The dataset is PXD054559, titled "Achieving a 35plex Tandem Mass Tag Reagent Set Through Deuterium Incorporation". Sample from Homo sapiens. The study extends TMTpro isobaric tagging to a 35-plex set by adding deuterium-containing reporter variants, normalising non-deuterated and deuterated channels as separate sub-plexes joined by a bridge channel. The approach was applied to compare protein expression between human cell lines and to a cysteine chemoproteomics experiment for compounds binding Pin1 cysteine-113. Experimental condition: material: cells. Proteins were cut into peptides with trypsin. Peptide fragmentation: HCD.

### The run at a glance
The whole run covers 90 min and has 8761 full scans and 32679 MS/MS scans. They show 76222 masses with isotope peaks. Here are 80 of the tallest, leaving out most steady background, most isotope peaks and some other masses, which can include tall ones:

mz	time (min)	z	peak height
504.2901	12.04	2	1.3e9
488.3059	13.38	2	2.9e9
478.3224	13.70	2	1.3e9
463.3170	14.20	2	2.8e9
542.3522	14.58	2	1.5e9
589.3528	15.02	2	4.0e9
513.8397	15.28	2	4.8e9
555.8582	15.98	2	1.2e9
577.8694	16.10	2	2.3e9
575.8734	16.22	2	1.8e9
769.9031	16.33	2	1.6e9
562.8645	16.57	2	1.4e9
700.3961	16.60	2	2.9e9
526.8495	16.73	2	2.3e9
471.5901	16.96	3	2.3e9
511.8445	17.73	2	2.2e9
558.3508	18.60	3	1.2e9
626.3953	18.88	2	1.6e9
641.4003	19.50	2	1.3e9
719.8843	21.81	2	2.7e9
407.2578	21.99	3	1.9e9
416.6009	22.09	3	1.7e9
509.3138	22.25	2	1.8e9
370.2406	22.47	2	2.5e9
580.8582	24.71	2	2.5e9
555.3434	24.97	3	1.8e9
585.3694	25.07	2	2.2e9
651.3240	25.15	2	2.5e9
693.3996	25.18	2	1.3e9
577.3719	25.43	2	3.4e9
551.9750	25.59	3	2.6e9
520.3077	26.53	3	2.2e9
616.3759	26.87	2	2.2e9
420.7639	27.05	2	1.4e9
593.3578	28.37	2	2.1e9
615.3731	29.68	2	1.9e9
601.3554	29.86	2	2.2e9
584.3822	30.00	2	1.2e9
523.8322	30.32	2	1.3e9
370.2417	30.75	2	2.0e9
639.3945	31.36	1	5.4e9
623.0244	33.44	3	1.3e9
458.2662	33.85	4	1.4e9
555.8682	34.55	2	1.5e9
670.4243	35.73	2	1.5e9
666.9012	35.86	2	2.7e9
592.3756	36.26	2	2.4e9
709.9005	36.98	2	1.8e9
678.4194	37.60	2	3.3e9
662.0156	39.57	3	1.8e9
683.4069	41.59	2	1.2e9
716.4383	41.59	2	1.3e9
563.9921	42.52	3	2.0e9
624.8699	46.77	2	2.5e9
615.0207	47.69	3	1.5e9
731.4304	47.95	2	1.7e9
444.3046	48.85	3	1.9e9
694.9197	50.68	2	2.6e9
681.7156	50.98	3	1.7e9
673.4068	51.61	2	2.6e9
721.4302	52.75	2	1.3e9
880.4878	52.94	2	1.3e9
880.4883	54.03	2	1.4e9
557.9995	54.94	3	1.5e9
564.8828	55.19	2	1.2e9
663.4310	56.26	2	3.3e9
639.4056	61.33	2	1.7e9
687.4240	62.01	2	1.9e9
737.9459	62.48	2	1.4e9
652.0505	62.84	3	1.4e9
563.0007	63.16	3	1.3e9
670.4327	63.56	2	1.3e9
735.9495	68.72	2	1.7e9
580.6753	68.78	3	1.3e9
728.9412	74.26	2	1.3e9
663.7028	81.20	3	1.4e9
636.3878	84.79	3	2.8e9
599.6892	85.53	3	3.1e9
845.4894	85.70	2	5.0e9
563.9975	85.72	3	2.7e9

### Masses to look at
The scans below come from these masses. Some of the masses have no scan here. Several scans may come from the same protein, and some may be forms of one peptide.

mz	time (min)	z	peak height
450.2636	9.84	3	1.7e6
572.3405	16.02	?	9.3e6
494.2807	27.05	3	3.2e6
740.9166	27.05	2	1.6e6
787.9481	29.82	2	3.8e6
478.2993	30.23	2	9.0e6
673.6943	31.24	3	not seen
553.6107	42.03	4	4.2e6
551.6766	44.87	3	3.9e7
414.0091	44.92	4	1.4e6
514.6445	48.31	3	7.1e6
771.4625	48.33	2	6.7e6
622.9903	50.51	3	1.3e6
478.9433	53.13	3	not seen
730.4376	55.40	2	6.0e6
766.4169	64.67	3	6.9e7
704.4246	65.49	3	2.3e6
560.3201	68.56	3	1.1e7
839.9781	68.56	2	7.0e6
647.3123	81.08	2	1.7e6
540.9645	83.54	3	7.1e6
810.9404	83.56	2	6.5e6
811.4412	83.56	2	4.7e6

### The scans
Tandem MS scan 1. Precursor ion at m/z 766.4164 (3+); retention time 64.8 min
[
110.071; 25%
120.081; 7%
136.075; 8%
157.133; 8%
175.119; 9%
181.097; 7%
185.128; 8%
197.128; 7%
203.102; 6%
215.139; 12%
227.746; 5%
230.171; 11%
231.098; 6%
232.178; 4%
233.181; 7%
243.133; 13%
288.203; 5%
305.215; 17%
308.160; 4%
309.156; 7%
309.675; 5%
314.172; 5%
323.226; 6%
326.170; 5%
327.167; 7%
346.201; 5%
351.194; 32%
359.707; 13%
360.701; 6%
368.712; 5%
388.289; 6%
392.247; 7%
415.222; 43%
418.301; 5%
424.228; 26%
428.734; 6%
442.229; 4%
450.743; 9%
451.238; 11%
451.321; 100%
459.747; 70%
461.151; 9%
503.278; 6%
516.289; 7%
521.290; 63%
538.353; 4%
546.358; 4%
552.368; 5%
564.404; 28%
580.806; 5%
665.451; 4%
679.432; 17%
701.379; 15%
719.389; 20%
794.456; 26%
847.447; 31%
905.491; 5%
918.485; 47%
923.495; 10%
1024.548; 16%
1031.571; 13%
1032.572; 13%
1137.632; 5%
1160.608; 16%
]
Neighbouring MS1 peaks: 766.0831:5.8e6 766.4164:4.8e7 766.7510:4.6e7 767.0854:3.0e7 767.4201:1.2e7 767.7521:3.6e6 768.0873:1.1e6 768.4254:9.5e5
Assignments: int AL-CO at 157.133; int AL at 185.128; int LT-H2O at 197.128; int TE-CO at 203.102; int LT at 215.139; int TE at 231.098; int LE at 243.133; intact tag at 305.215; int PTQ-H2O at 309.156; int ALE at 314.172; int PTQ at 327.167; b1 at 392.247; int QALE at 442.229; y1 at 451.321; int TEDD at 461.151; b2-H2O at 503.278; b2 at 521.290; y2 at 564.404; y3 at 679.432; b4-H2O at 701.379; b4 at 719.389; y4 at 794.456; b5 at 847.447; y5-H2O at 905.491; b6 at 918.485; y5 at 923.495; y6 at 1024.548; b7 at 1031.571; b7 isotope at 1032.572; y7 at 1137.632; b8 at 1160.608
Peptide matches:
* [TMTpro]-SEPTQALELTEDDIK[TMTpro]: 99%
Protein: Thioredoxin-like protein 1 (TXNL1, O43396)

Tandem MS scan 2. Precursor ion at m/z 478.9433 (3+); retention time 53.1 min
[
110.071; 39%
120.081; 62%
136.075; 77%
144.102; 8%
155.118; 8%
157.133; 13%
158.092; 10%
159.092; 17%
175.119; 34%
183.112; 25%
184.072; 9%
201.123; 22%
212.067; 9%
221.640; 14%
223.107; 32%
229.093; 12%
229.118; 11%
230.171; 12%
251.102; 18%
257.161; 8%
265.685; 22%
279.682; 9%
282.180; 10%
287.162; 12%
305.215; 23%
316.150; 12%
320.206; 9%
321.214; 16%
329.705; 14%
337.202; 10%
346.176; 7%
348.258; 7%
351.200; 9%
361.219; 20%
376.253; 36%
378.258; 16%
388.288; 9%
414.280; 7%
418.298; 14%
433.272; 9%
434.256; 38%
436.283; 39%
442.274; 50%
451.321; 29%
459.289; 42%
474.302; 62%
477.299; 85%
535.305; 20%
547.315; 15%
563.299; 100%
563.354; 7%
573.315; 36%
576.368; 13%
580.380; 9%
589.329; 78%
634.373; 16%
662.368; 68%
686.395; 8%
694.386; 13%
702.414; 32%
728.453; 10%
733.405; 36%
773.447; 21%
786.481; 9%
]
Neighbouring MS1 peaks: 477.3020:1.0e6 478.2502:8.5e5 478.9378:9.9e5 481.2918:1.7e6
Assignments: y1-NH3 at 158.092; y1 at 175.119; y2-NH3 at 257.161; intact tag at 305.215; int DLS at 316.150; y3 at 361.219; b1 at 434.256; y4 at 474.302; a2 at 535.305; b2 at 563.299; y5 at 589.329; a3 at 634.373; b3 at 662.368; y6 at 702.414; b4 at 733.405; y7 at 773.447
Peptide matches:
* [TMTpro]-EEVALDLSVR: 99%
Protein: Uncharacterized protein C15orf39 (C15orf39, Q6ZRI6)

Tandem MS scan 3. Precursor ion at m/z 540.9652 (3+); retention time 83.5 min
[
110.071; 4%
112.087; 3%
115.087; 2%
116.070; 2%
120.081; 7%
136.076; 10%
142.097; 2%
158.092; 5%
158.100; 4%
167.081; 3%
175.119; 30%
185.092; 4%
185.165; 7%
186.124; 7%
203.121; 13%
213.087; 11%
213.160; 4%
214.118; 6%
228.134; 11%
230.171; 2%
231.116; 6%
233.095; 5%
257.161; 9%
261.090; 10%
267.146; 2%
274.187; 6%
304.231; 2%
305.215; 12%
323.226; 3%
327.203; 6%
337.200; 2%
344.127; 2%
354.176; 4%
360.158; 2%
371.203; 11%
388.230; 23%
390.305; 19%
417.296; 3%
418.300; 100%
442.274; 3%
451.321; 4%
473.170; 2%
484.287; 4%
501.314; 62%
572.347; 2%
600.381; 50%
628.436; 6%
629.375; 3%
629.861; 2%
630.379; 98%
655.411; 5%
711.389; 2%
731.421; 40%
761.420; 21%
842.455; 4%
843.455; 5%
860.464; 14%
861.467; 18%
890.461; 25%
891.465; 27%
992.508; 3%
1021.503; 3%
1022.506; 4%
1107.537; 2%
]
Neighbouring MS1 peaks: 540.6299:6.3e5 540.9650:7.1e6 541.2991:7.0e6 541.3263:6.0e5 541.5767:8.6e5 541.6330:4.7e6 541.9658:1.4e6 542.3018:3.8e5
Assignments: immonium R-NH3 at 112.087; y1-NH3 at 158.092; y1 at 175.119; int PD-CO at 185.092; int VI-CO at 185.165; int NV-CO at 186.124; int MV-CO at 203.121; int PD at 213.087; int VI at 213.160; int NV at 214.118; int IN at 228.134; int MV at 231.116; int ME-CO at 233.095; y2-NH3 at 257.161; int ME at 261.090; y2 at 274.187; intact tag at 305.215; int VIN at 327.203; int PDM at 344.127; int EMV at 360.158; y3-NH3 at 371.203; y3 at 388.230; a1 at 390.305; b1 at 418.300; int PDME at 473.170; y4-NH3 at 484.287; y4 at 501.314; y5 at 600.381; b3 at 630.379; y6 at 731.421; b4 at 761.420; y7-H2O at 842.455; y7 at 860.464; b5 at 890.461; b5 isotope at 891.465; b6 at 1021.503
Peptide matches:
* [TMTpro]-LPDMEMVINVR: 99%
Protein: Protein O-glucosyltransferase 1 (POGLUT1, Q8NBL1)

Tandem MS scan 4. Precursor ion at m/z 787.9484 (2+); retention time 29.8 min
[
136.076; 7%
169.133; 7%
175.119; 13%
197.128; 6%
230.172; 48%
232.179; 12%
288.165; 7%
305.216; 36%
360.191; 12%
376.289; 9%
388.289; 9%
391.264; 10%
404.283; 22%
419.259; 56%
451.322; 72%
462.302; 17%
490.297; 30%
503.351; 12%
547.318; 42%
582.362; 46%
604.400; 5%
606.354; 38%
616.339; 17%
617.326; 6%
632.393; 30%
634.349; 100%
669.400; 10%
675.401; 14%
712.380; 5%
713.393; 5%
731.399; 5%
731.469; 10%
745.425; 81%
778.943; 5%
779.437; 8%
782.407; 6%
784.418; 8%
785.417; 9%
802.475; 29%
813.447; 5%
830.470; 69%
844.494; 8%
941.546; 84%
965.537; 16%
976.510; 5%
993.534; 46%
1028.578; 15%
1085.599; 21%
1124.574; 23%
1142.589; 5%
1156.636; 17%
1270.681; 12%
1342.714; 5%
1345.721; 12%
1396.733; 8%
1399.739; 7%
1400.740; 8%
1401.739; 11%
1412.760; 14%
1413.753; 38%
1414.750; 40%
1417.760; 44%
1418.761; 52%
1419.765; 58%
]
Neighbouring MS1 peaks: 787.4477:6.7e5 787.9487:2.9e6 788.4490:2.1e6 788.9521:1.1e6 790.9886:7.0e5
Assignments: immonium Y at 136.076; int PV-CO at 169.133; int PV at 197.128; intact tag at 305.216; int PVY at 360.191; a1 at 391.264; b1 at 419.259; y1 at 451.322; a2 at 462.302; b2 at 490.297; b3 at 547.318; y2 at 582.362; a4 at 606.354; b4-H2O at 616.339; b4-NH3 at 617.326; b4 at 634.349; b5-H2O at 713.393; b5 at 731.399; y3 at 745.425; parent-H2O++ at 778.943; parent-NH3++ at 779.437; a6 at 802.475; b6-NH3 at 813.447; b6 at 830.470; y4 at 844.494; y5 at 941.546; a7 at 965.537; b7-NH3 at 976.510; b7 at 993.534; y6 at 1028.578; y7 at 1085.599; b8 at 1124.574; y8 at 1156.636
Peptide matches:
* [TMTpro]-NAGSPVYMK[TMTpro]: 99%
Protein: Protein arginine methyltransferase NDUFAF7, mitochondrial (NDUFAF7, Q7L592)

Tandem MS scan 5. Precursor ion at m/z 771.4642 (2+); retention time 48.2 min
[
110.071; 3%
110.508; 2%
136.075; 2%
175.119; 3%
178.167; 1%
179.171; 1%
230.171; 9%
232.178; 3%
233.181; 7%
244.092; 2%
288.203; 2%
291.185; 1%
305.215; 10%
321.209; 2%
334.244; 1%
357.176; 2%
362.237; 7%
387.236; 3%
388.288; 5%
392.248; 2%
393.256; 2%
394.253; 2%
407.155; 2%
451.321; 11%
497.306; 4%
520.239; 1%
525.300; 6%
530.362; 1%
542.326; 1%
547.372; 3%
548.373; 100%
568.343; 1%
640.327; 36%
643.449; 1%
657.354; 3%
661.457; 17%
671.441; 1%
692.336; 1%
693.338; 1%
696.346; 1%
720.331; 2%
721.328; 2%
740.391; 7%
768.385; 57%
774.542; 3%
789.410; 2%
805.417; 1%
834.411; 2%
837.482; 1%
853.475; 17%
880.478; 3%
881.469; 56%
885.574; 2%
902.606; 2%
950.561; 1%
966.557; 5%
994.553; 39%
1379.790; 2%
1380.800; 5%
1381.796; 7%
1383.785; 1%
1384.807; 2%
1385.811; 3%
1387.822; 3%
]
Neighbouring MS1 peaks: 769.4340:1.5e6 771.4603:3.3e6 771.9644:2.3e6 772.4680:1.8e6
Assignments: immonium Y at 136.075; int DQ at 244.092; intact tag at 305.215; a1 at 334.244; int DQI at 357.176; b1 at 362.237; int YDQ at 407.155; y1 at 451.321; a2 at 497.306; int YDQI at 520.239; b2 at 525.300; y2-H2O at 530.362; y2 at 548.373; b3 at 640.327; y3-H2O at 643.449; y3 at 661.457; a4 at 740.391; b4 at 768.385; y4 at 774.542; a5 at 853.475; b5 at 881.469; y5-NH3 at 885.574; y5 at 902.606; a6 at 966.557; b6 at 994.553
Peptide matches:
* [TMTpro]-GYDQIIPK[TMTpro]: 99%
Protein: Protein O-glucosyltransferase 1 (POGLUT1, Q8NBL1)

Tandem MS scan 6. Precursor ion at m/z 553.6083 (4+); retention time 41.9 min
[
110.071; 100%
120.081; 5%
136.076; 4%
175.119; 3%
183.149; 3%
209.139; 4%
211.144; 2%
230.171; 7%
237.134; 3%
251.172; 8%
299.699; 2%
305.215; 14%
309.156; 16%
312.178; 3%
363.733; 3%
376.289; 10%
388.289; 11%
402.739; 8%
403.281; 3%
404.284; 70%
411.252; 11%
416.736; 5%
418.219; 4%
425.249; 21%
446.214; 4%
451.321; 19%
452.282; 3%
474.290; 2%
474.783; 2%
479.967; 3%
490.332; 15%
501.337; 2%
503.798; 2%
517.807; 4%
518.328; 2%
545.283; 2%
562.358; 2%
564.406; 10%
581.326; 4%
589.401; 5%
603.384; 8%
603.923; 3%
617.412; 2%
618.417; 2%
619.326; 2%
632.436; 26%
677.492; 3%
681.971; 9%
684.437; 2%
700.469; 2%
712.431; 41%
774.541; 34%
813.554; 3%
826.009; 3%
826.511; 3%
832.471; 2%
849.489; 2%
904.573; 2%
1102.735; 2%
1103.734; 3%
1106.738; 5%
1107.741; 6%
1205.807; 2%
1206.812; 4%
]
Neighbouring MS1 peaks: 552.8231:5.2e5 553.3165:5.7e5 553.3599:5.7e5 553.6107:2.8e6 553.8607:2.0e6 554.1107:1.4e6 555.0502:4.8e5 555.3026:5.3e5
Assignments: immonium H at 110.071; int PL-CO at 183.149; int HV-CO at 209.139; int PL at 211.144; int HV at 237.134; intact tag at 305.215; int PPN at 309.156; a1 at 376.289; b1 at 404.284; b5-NH3++ at 416.736; b5++ at 425.249; int PPNH at 446.214; y1 at 451.321; b6++ at 474.783; b8+++ at 479.967; int GK[TMTpro] at 490.332; b2 at 501.337; int PPNHV at 545.283; y2 at 564.406; int VGK[TMTpro] at 589.401; y11+++ at 603.384; y5++ at 603.923; y6++ at 632.436; y3 at 677.492; y7++ at 681.971; a4 at 684.437; int GK[TMTpro]PL at 700.469; b4 at 712.431; y4 at 774.541; b5-NH3 at 832.471; b5 at 849.489; y11++ at 904.573
Peptide matches:
* [TMTpro]-VPPNHVGK[TMTpro]PLLK[TMTpro]: 99%
Protein: Protein FAM98A (FAM98A, Q8NCA5)

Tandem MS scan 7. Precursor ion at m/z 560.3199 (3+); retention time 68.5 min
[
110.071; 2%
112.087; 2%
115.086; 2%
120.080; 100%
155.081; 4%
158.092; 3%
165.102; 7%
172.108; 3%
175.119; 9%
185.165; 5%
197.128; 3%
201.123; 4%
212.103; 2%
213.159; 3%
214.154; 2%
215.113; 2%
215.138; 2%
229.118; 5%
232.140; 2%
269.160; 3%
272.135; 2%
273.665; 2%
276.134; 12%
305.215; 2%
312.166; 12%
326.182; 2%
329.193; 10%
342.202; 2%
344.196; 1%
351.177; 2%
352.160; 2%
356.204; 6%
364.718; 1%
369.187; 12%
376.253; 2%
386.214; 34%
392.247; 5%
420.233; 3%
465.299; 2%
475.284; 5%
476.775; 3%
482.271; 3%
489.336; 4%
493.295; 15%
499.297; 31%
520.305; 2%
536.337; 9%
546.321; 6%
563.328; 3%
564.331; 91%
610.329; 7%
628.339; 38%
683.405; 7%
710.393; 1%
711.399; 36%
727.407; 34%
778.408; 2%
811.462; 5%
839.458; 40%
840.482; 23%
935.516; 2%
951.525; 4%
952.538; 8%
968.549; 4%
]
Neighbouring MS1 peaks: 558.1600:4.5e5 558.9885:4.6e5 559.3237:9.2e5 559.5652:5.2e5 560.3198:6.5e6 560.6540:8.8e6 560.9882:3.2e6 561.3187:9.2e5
Assignments: immonium R-NH3 at 112.087; immonium F at 120.080; int GP at 155.081; y1-NH3 at 158.092; y3++ at 165.102; y1 at 175.119; int LV-CO at 185.165; int VE-CO at 201.123; int GPG at 212.103; int LV at 213.159; y2-NH3 at 215.113; int VE at 229.118; y2 at 232.140; int FQ at 276.134; intact tag at 305.215; y3-NH3 at 312.166; y3 at 329.193; int LVE at 342.202; y4-NH3 at 369.187; y4 at 386.214; b1 at 392.247; a2 at 465.299; b2-H2O at 475.284; y5-NH3 at 482.271; b2 at 493.295; y5 at 499.297; a3 at 536.337; b3-H2O at 546.321; b3 at 564.331; y6-H2O at 610.329; y6 at 628.339; a4 at 683.405; b4 at 711.399; y7 at 727.407; a5 at 811.462; b5 at 839.458; b6-NH3 at 935.516; y9-NH3 at 951.525; b6 at 952.538; y9 at 968.549
Peptide matches:
* [TMTpro]-STAFQLVELGPGR: 99%
Protein: Protein arginine methyltransferase NDUFAF7, mitochondrial (NDUFAF7, Q7L592)

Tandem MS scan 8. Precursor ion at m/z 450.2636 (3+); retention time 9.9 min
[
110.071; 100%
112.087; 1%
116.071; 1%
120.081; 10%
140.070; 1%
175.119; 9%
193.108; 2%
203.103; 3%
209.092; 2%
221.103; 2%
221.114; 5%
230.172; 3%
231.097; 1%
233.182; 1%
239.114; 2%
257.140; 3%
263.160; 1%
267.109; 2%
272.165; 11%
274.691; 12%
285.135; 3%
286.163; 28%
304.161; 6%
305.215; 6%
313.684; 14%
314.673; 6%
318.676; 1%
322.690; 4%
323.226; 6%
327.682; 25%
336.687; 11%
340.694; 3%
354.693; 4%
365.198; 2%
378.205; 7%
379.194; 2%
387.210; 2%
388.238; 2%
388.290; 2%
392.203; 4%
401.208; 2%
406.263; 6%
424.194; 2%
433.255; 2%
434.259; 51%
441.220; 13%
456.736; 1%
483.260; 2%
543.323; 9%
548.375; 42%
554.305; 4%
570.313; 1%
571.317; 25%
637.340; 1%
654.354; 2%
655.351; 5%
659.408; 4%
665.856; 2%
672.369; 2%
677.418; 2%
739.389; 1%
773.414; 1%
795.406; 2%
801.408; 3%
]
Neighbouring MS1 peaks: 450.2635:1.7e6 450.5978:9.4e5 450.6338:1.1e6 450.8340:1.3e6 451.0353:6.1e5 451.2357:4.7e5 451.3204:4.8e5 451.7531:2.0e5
Assignments: immonium R-NH3 at 112.087; y1 at 175.119; y5-H2O++ at 263.160; y5++ at 272.165; intact tag at 305.215; y6-H2O++ at 327.682; y6++ at 336.687; y7-H2O++ at 378.205; y7++ at 387.210; b1 at 406.263; y5 at 543.323; a3 at 548.375; y6-H2O at 654.354; y6-NH3 at 655.351; b4-H2O at 659.408; y6 at 672.369; b4 at 677.418; y7 at 773.414
Peptide matches:
* [TMTpro]-TAVTELPSAR: 90%
Protein: Zinc finger MYM-type protein 6 (ZMYM6, O95789)

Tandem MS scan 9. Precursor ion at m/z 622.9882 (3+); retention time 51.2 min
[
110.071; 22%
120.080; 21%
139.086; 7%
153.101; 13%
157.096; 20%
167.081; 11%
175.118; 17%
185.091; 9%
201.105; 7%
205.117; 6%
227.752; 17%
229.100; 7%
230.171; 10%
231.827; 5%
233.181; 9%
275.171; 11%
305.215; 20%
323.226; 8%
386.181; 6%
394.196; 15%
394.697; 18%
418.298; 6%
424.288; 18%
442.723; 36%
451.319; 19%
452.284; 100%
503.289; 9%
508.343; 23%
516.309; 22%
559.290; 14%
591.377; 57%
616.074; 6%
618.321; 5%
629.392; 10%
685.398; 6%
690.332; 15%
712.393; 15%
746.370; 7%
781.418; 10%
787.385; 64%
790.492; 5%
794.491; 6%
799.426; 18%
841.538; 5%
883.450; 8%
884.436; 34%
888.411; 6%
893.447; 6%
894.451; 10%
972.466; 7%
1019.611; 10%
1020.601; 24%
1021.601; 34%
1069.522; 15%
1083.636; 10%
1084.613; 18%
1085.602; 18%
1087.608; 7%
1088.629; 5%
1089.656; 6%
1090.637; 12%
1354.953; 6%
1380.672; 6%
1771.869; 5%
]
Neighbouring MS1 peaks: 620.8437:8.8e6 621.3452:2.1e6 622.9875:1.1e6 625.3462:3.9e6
Assignments: immonium F at 120.080; y1 at 175.118; intact tag at 305.215; y8++ at 394.196; a1 at 424.288; y9++ at 442.723; b1 at 452.284; y6 at 559.290; y7 at 690.332; b3 at 712.393; b4-H2O at 781.418; y8 at 787.385; b4 at 799.426; y9 at 884.436
Peptide matches:
* [TMTpro]-FPYSPSPPMANGAAR: 99%
Protein: Transcription factor GATA-6 (GATA6, Q92908)

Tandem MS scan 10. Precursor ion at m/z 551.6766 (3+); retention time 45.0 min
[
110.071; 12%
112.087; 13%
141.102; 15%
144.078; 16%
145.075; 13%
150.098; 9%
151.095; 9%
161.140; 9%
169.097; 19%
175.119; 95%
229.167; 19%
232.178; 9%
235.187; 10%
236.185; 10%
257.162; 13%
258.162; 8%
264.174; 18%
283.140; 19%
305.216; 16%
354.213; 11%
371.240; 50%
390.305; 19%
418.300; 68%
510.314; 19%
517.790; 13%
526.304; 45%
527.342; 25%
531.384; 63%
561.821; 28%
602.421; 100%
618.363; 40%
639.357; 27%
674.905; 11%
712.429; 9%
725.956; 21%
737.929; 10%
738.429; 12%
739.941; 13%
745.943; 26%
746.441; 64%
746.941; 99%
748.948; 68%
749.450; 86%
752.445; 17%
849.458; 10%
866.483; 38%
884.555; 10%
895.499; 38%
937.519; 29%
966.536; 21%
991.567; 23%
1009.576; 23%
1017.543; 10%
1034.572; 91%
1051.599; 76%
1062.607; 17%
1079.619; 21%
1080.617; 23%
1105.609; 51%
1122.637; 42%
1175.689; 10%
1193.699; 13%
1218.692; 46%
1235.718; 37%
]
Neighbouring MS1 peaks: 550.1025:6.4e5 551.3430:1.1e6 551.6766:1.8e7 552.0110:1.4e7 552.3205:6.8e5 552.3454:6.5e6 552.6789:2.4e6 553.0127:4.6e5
Assignments: immonium R-NH3 at 112.087; int AP-CO at 141.102; int AP at 169.097; y1 at 175.119; y2-NH3 at 257.162; y4++ at 264.174; int PAN at 283.140; intact tag at 305.216; y3-NH3 at 354.213; y3 at 371.240; a1 at 390.305; b1 at 418.300; y4-NH3 at 510.314; y9-NH3++ at 517.790; y9++ at 526.304; y4 at 527.342; b2 at 531.384; y10++ at 561.821; b3 at 602.421; y11++ at 618.363; y5-NH3 at 639.357; y6-NH3 at 752.445; y7-NH3 at 866.483; b6 at 884.555; y8-NH3 at 937.519; y9-NH3 at 1034.572; y9 at 1051.599; y10-NH3 at 1105.609; y10 at 1122.637; y11-NH3 at 1218.692; y11 at 1235.718
Peptide matches:
* [TMTpro]-IIAPANLERPVR: 99%
Protein: Abl interactor 2 (ABI2, Q9NYB9)

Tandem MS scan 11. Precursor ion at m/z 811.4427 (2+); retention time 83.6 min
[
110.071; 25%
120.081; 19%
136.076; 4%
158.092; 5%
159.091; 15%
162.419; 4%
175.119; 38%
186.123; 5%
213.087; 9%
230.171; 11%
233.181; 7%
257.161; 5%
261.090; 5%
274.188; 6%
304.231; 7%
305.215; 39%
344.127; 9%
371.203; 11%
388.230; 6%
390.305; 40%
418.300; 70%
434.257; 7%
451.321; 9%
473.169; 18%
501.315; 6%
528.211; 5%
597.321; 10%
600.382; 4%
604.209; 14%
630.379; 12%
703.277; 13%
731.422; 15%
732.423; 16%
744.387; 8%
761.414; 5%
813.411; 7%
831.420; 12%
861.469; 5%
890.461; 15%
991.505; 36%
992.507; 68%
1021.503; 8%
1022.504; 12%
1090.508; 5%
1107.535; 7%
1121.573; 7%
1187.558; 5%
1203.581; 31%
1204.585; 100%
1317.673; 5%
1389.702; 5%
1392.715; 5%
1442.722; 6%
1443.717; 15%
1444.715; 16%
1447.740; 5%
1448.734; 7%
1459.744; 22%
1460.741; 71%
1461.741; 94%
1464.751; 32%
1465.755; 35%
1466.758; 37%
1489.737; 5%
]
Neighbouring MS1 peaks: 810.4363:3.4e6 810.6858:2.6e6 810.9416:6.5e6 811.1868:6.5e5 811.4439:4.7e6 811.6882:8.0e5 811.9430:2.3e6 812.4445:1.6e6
Assignments: y1-NH3 at 158.092; y1 at 175.119; y2-NH3 at 257.161; y2 at 274.188; intact tag at 305.215; int PDM at 344.127; y3-NH3 at 371.203; y3 at 388.230; a1 at 390.305; b1 at 418.300; int PDME at 473.169; y4 at 501.315; y5 at 600.382; int PDMEM at 604.209; b3 at 630.379; int PDMEMV at 703.277; y6 at 731.422; y6 isotope at 732.423; b4 at 761.414; b5 at 890.461; y8 at 991.505; y8 isotope at 992.507; b6 at 1021.503; b6 isotope at 1022.504; y10 at 1203.581; y10 isotope at 1204.585
Peptide matches:
* [TMTpro]-LPDMEMVINVR at M+1: 99%
Protein: Protein O-glucosyltransferase 1 (POGLUT1, Q8NBL1)

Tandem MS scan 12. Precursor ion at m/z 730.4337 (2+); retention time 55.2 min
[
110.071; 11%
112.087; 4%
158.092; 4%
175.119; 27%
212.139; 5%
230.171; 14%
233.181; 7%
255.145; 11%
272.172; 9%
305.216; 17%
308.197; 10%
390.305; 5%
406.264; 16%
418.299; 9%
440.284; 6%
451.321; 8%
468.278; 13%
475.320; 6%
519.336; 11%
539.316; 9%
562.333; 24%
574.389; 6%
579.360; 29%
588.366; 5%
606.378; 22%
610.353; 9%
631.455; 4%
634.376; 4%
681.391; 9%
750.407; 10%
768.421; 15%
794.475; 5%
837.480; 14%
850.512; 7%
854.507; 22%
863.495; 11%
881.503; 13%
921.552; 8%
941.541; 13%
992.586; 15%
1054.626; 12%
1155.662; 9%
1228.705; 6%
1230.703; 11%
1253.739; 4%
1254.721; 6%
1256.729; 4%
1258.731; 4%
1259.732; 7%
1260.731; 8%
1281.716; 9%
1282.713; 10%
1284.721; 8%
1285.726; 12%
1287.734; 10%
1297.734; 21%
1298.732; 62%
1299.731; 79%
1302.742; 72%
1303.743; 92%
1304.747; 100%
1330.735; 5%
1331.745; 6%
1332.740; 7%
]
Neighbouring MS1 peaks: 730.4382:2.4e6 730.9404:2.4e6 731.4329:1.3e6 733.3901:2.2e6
Assignments: immonium R-NH3 at 112.087; y1-NH3 at 158.092; y1 at 175.119; y2-NH3 at 255.145; y2 at 272.172; intact tag at 305.216; int LPP at 308.197; a1 at 440.284; b1 at 468.278; b2 at 539.316; y5-NH3 at 562.333; y5 at 579.360; b3 at 610.353; b4 at 681.391; b5-H2O at 750.407; b5 at 768.421; y8 at 850.512; b6-H2O at 863.495; b6 at 881.503; y9 at 921.552; y10 at 992.586
Peptide matches:
* [TMTpro]-YAAASLPPLPR: 99%
Protein: HCLS1-binding protein 3 (HS1BP3, Q53T59)

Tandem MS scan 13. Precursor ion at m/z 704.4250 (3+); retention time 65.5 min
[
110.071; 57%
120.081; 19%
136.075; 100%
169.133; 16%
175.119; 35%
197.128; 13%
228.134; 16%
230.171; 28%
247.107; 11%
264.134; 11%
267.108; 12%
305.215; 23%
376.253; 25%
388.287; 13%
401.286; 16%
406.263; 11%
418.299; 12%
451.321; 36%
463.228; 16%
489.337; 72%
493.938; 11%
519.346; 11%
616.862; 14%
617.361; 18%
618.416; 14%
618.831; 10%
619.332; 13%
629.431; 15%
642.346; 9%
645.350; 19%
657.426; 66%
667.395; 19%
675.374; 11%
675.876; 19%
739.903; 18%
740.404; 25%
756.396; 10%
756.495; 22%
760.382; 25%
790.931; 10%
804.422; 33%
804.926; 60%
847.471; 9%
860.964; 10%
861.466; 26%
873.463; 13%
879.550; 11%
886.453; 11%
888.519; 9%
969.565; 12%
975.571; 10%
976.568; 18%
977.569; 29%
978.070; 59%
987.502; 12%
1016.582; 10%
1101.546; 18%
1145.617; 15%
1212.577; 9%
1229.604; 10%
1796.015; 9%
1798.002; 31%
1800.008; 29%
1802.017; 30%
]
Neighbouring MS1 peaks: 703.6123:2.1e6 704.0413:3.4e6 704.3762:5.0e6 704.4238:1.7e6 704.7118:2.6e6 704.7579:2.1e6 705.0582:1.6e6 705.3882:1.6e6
Assignments: intact tag at 305.215; b1 at 406.263; y1 at 451.321; b2 at 519.346; b8++ at 616.862; b8++ isotope at 617.361; b3 at 618.416; y3 at 667.395; y5 at 879.550; y6-H2O at 976.568
Peptide matches:
* [TMTpro]-TLVTLREDLVSEK[TMTpro]: 90%
Protein: Girdin (CCDC88A, Q3V6T2)

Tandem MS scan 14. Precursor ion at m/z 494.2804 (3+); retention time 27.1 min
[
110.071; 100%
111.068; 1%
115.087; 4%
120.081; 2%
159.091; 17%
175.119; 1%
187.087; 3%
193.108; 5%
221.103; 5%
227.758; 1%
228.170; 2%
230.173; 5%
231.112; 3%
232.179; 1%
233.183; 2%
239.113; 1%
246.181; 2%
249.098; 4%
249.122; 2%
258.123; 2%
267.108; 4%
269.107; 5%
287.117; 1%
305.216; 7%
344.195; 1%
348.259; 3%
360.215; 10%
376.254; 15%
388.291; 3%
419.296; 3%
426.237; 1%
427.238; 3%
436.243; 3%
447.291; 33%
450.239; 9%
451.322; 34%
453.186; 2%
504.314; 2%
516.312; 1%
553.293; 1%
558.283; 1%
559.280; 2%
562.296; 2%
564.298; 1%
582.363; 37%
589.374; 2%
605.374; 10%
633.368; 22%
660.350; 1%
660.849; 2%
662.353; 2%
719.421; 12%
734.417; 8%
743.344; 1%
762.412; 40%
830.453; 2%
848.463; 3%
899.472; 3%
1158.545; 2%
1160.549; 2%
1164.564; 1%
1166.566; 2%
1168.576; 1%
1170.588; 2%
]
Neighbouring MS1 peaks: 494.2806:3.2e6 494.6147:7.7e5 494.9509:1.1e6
Assignments: immonium H at 110.071; immonium W at 159.091; int EH-CO at 239.113; int EH-H2O at 249.098; int AW at 258.123; int EH at 267.108; int HM at 269.107; intact tag at 305.216; a1 at 348.259; y3++ at 360.215; b1 at 376.254; a2 at 419.296; b2 at 447.291; b5++ at 450.239; y1 at 451.322; int WEH at 453.186; y6++ at 553.293; y2 at 582.363; a3 at 605.374; b3 at 633.368; y3 at 719.421; a4 at 734.417; b4 at 762.412; y4-H2O at 830.453; y4 at 848.463; b5 at 899.472
Peptide matches:
* [TMTpro]-AAWEHMK[TMTpro]: 99%
Protein: Peroxisomal multifunctional enzyme type 2 (HSD17B4, P51659)

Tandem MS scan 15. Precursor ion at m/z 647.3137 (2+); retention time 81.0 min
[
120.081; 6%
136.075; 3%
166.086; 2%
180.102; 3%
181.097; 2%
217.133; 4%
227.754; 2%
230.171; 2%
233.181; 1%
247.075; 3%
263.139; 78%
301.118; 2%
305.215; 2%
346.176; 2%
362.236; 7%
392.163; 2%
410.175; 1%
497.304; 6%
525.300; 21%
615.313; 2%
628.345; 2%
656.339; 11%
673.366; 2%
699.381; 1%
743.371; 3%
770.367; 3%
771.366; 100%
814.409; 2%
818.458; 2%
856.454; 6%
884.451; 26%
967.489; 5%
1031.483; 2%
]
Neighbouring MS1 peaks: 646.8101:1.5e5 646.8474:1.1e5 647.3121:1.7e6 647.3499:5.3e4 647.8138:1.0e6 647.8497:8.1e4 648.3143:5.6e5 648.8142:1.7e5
Assignments: immonium F at 120.081; immonium Y at 136.075; y1 at 166.086; int MD at 247.075; y2 at 263.139; intact tag at 305.215; y3-CH4SO at 346.176; b1 at 362.236; y3-H2O at 392.163; y3 at 410.175; a2 at 497.304; b2 at 525.300; parent-CH4SO++ at 615.313; a3 at 628.345; b3 at 656.339; a4 at 743.371; b4 at 771.366; a5 at 856.454; b5 at 884.451; b6-CH4SO at 967.489; b6 at 1031.483
Peptide matches:
* [TMTpro]-GYMDLM[Oxidation]PF: 99%
Protein: Thioredoxin-like protein 1 (TXNL1, O43396)

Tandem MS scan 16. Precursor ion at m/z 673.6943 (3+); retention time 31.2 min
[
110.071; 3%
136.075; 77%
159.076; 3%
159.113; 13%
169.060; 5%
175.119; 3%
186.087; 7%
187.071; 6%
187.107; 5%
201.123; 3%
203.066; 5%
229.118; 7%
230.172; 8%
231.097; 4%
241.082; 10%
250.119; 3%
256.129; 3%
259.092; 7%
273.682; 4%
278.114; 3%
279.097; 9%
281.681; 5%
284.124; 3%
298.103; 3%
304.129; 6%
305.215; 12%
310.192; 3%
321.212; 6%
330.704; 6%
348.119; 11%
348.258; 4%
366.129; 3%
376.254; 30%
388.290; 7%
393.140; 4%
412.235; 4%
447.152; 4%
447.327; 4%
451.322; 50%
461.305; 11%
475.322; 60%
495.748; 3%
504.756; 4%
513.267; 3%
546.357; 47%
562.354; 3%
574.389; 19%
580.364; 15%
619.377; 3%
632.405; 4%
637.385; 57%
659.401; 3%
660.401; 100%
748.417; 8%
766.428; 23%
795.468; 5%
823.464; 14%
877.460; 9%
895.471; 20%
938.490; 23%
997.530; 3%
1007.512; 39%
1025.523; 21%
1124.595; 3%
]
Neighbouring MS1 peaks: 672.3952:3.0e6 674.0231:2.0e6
Assignments: immonium Y at 136.075; int EG-CO at 159.076; int SV-CO at 159.113; int EG-H2O at 169.060; int AN at 186.087; int EG at 187.071; int SV at 187.107; int VE-CO at 201.123; int DS at 203.066; int VE at 229.118; int EE-CO at 231.097; int EE-H2O at 241.082; int NY-CO at 250.119; int EE at 259.092; int NY at 278.114; int YD at 279.097; y2-H2O++ at 281.681; intact tag at 305.215; y3-H2O++ at 310.192; int YDS-H2O at 348.119; a1 at 348.258; int YDS at 366.129; b1 at 376.254; int NYD at 393.140; a2 at 447.327; y1 at 451.322; b2 at 475.322; b3 at 546.357; y2-H2O at 562.354; y2 at 580.364; y3-H2O at 619.377; a4 at 632.405; y3 at 637.385; b4 at 660.401; y4-H2O at 748.417; y4 at 766.428; a5 at 795.468; b5 at 823.464; y5-H2O at 877.460; y5 at 895.471; b6 at 938.490; a7 at 997.530; b7-H2O at 1007.512; b7 at 1025.523; b8 at 1124.595
Peptide matches:
* [TMTpro]-AVANYDSVEEGEK[TMTpro]: 90%
Protein: Peroxisomal multifunctional enzyme type 2 (HSD17B4, P51659)

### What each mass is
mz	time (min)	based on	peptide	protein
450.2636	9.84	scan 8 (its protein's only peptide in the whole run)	[TMTpro]-TAVTELPSAR	ZMYM6 (rests on one peptide)
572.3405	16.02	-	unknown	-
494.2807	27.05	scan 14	[TMTpro]-AAWEHMK[TMTpro]	HSD17B4
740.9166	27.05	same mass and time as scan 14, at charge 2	[TMTpro]-AAWEHMK[TMTpro]	HSD17B4
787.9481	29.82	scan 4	[TMTpro]-NAGSPVYMK[TMTpro]	NDUFAF7
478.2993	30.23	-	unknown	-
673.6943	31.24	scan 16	[TMTpro]-AVANYDSVEEGEK[TMTpro]	HSD17B4
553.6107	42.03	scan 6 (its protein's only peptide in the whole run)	[TMTpro]-VPPNHVGK[TMTpro]PLLK[TMTpro]	FAM98A (rests on one peptide)
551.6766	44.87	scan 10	[TMTpro]-IIAPANLERPVR	ABI2
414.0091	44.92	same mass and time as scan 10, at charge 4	[TMTpro]-IIAPANLERPVR	ABI2
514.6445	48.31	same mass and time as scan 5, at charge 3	[TMTpro]-GYDQIIPK[TMTpro]	POGLUT1
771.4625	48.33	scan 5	[TMTpro]-GYDQIIPK[TMTpro]	POGLUT1
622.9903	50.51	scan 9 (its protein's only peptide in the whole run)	[TMTpro]-FPYSPSPPMANGAAR	GATA6 (rests on one peptide)
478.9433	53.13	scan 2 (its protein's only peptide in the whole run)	[TMTpro]-EEVALDLSVR	C15orf39 (rests on one peptide)
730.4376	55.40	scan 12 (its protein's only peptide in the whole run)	[TMTpro]-YAAASLPPLPR	HS1BP3 (rests on one peptide)
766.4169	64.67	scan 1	[TMTpro]-SEPTQALELTEDDIK[TMTpro]	TXNL1
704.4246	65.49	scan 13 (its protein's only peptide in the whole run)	[TMTpro]-TLVTLREDLVSEK[TMTpro]	CCDC88A (rests on one peptide)
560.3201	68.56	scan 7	[TMTpro]-STAFQLVELGPGR	NDUFAF7
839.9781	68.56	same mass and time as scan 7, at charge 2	[TMTpro]-STAFQLVELGPGR	NDUFAF7
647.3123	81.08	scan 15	[TMTpro]-GYMDLM[Oxidation]PF	TXNL1
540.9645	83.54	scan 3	[TMTpro]-LPDMEMVINVR	POGLUT1
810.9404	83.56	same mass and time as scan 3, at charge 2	[TMTpro]-LPDMEMVINVR	POGLUT1
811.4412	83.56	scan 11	[TMTpro]-LPDMEMVINVR at M+1	POGLUT1

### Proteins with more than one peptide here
- Scans 1 and 15: 2 peptides of Thioredoxin-like protein 1 (TXNL1, O43396). These scans cover residues 122-129 and 212-226 of its 289 residues.
- Scans 3, 5 and 11: 2 peptides of Protein O-glucosyltransferase 1 (POGLUT1, Q8NBL1). These scans cover residues 122-132 and 379-386 of its 392 residues.
- Scans 4 and 7: 2 peptides of Protein arginine methyltransferase NDUFAF7, mitochondrial (NDUFAF7, Q7L592). These scans cover residues 115-127 and 179-187 of its 441 residues.
- Scans 14 and 16: 2 peptides of Peroxisomal multifunctional enzyme type 2 (HSD17B4, P51659). These scans cover residues 69-81 and 133-139 of its 736 residues.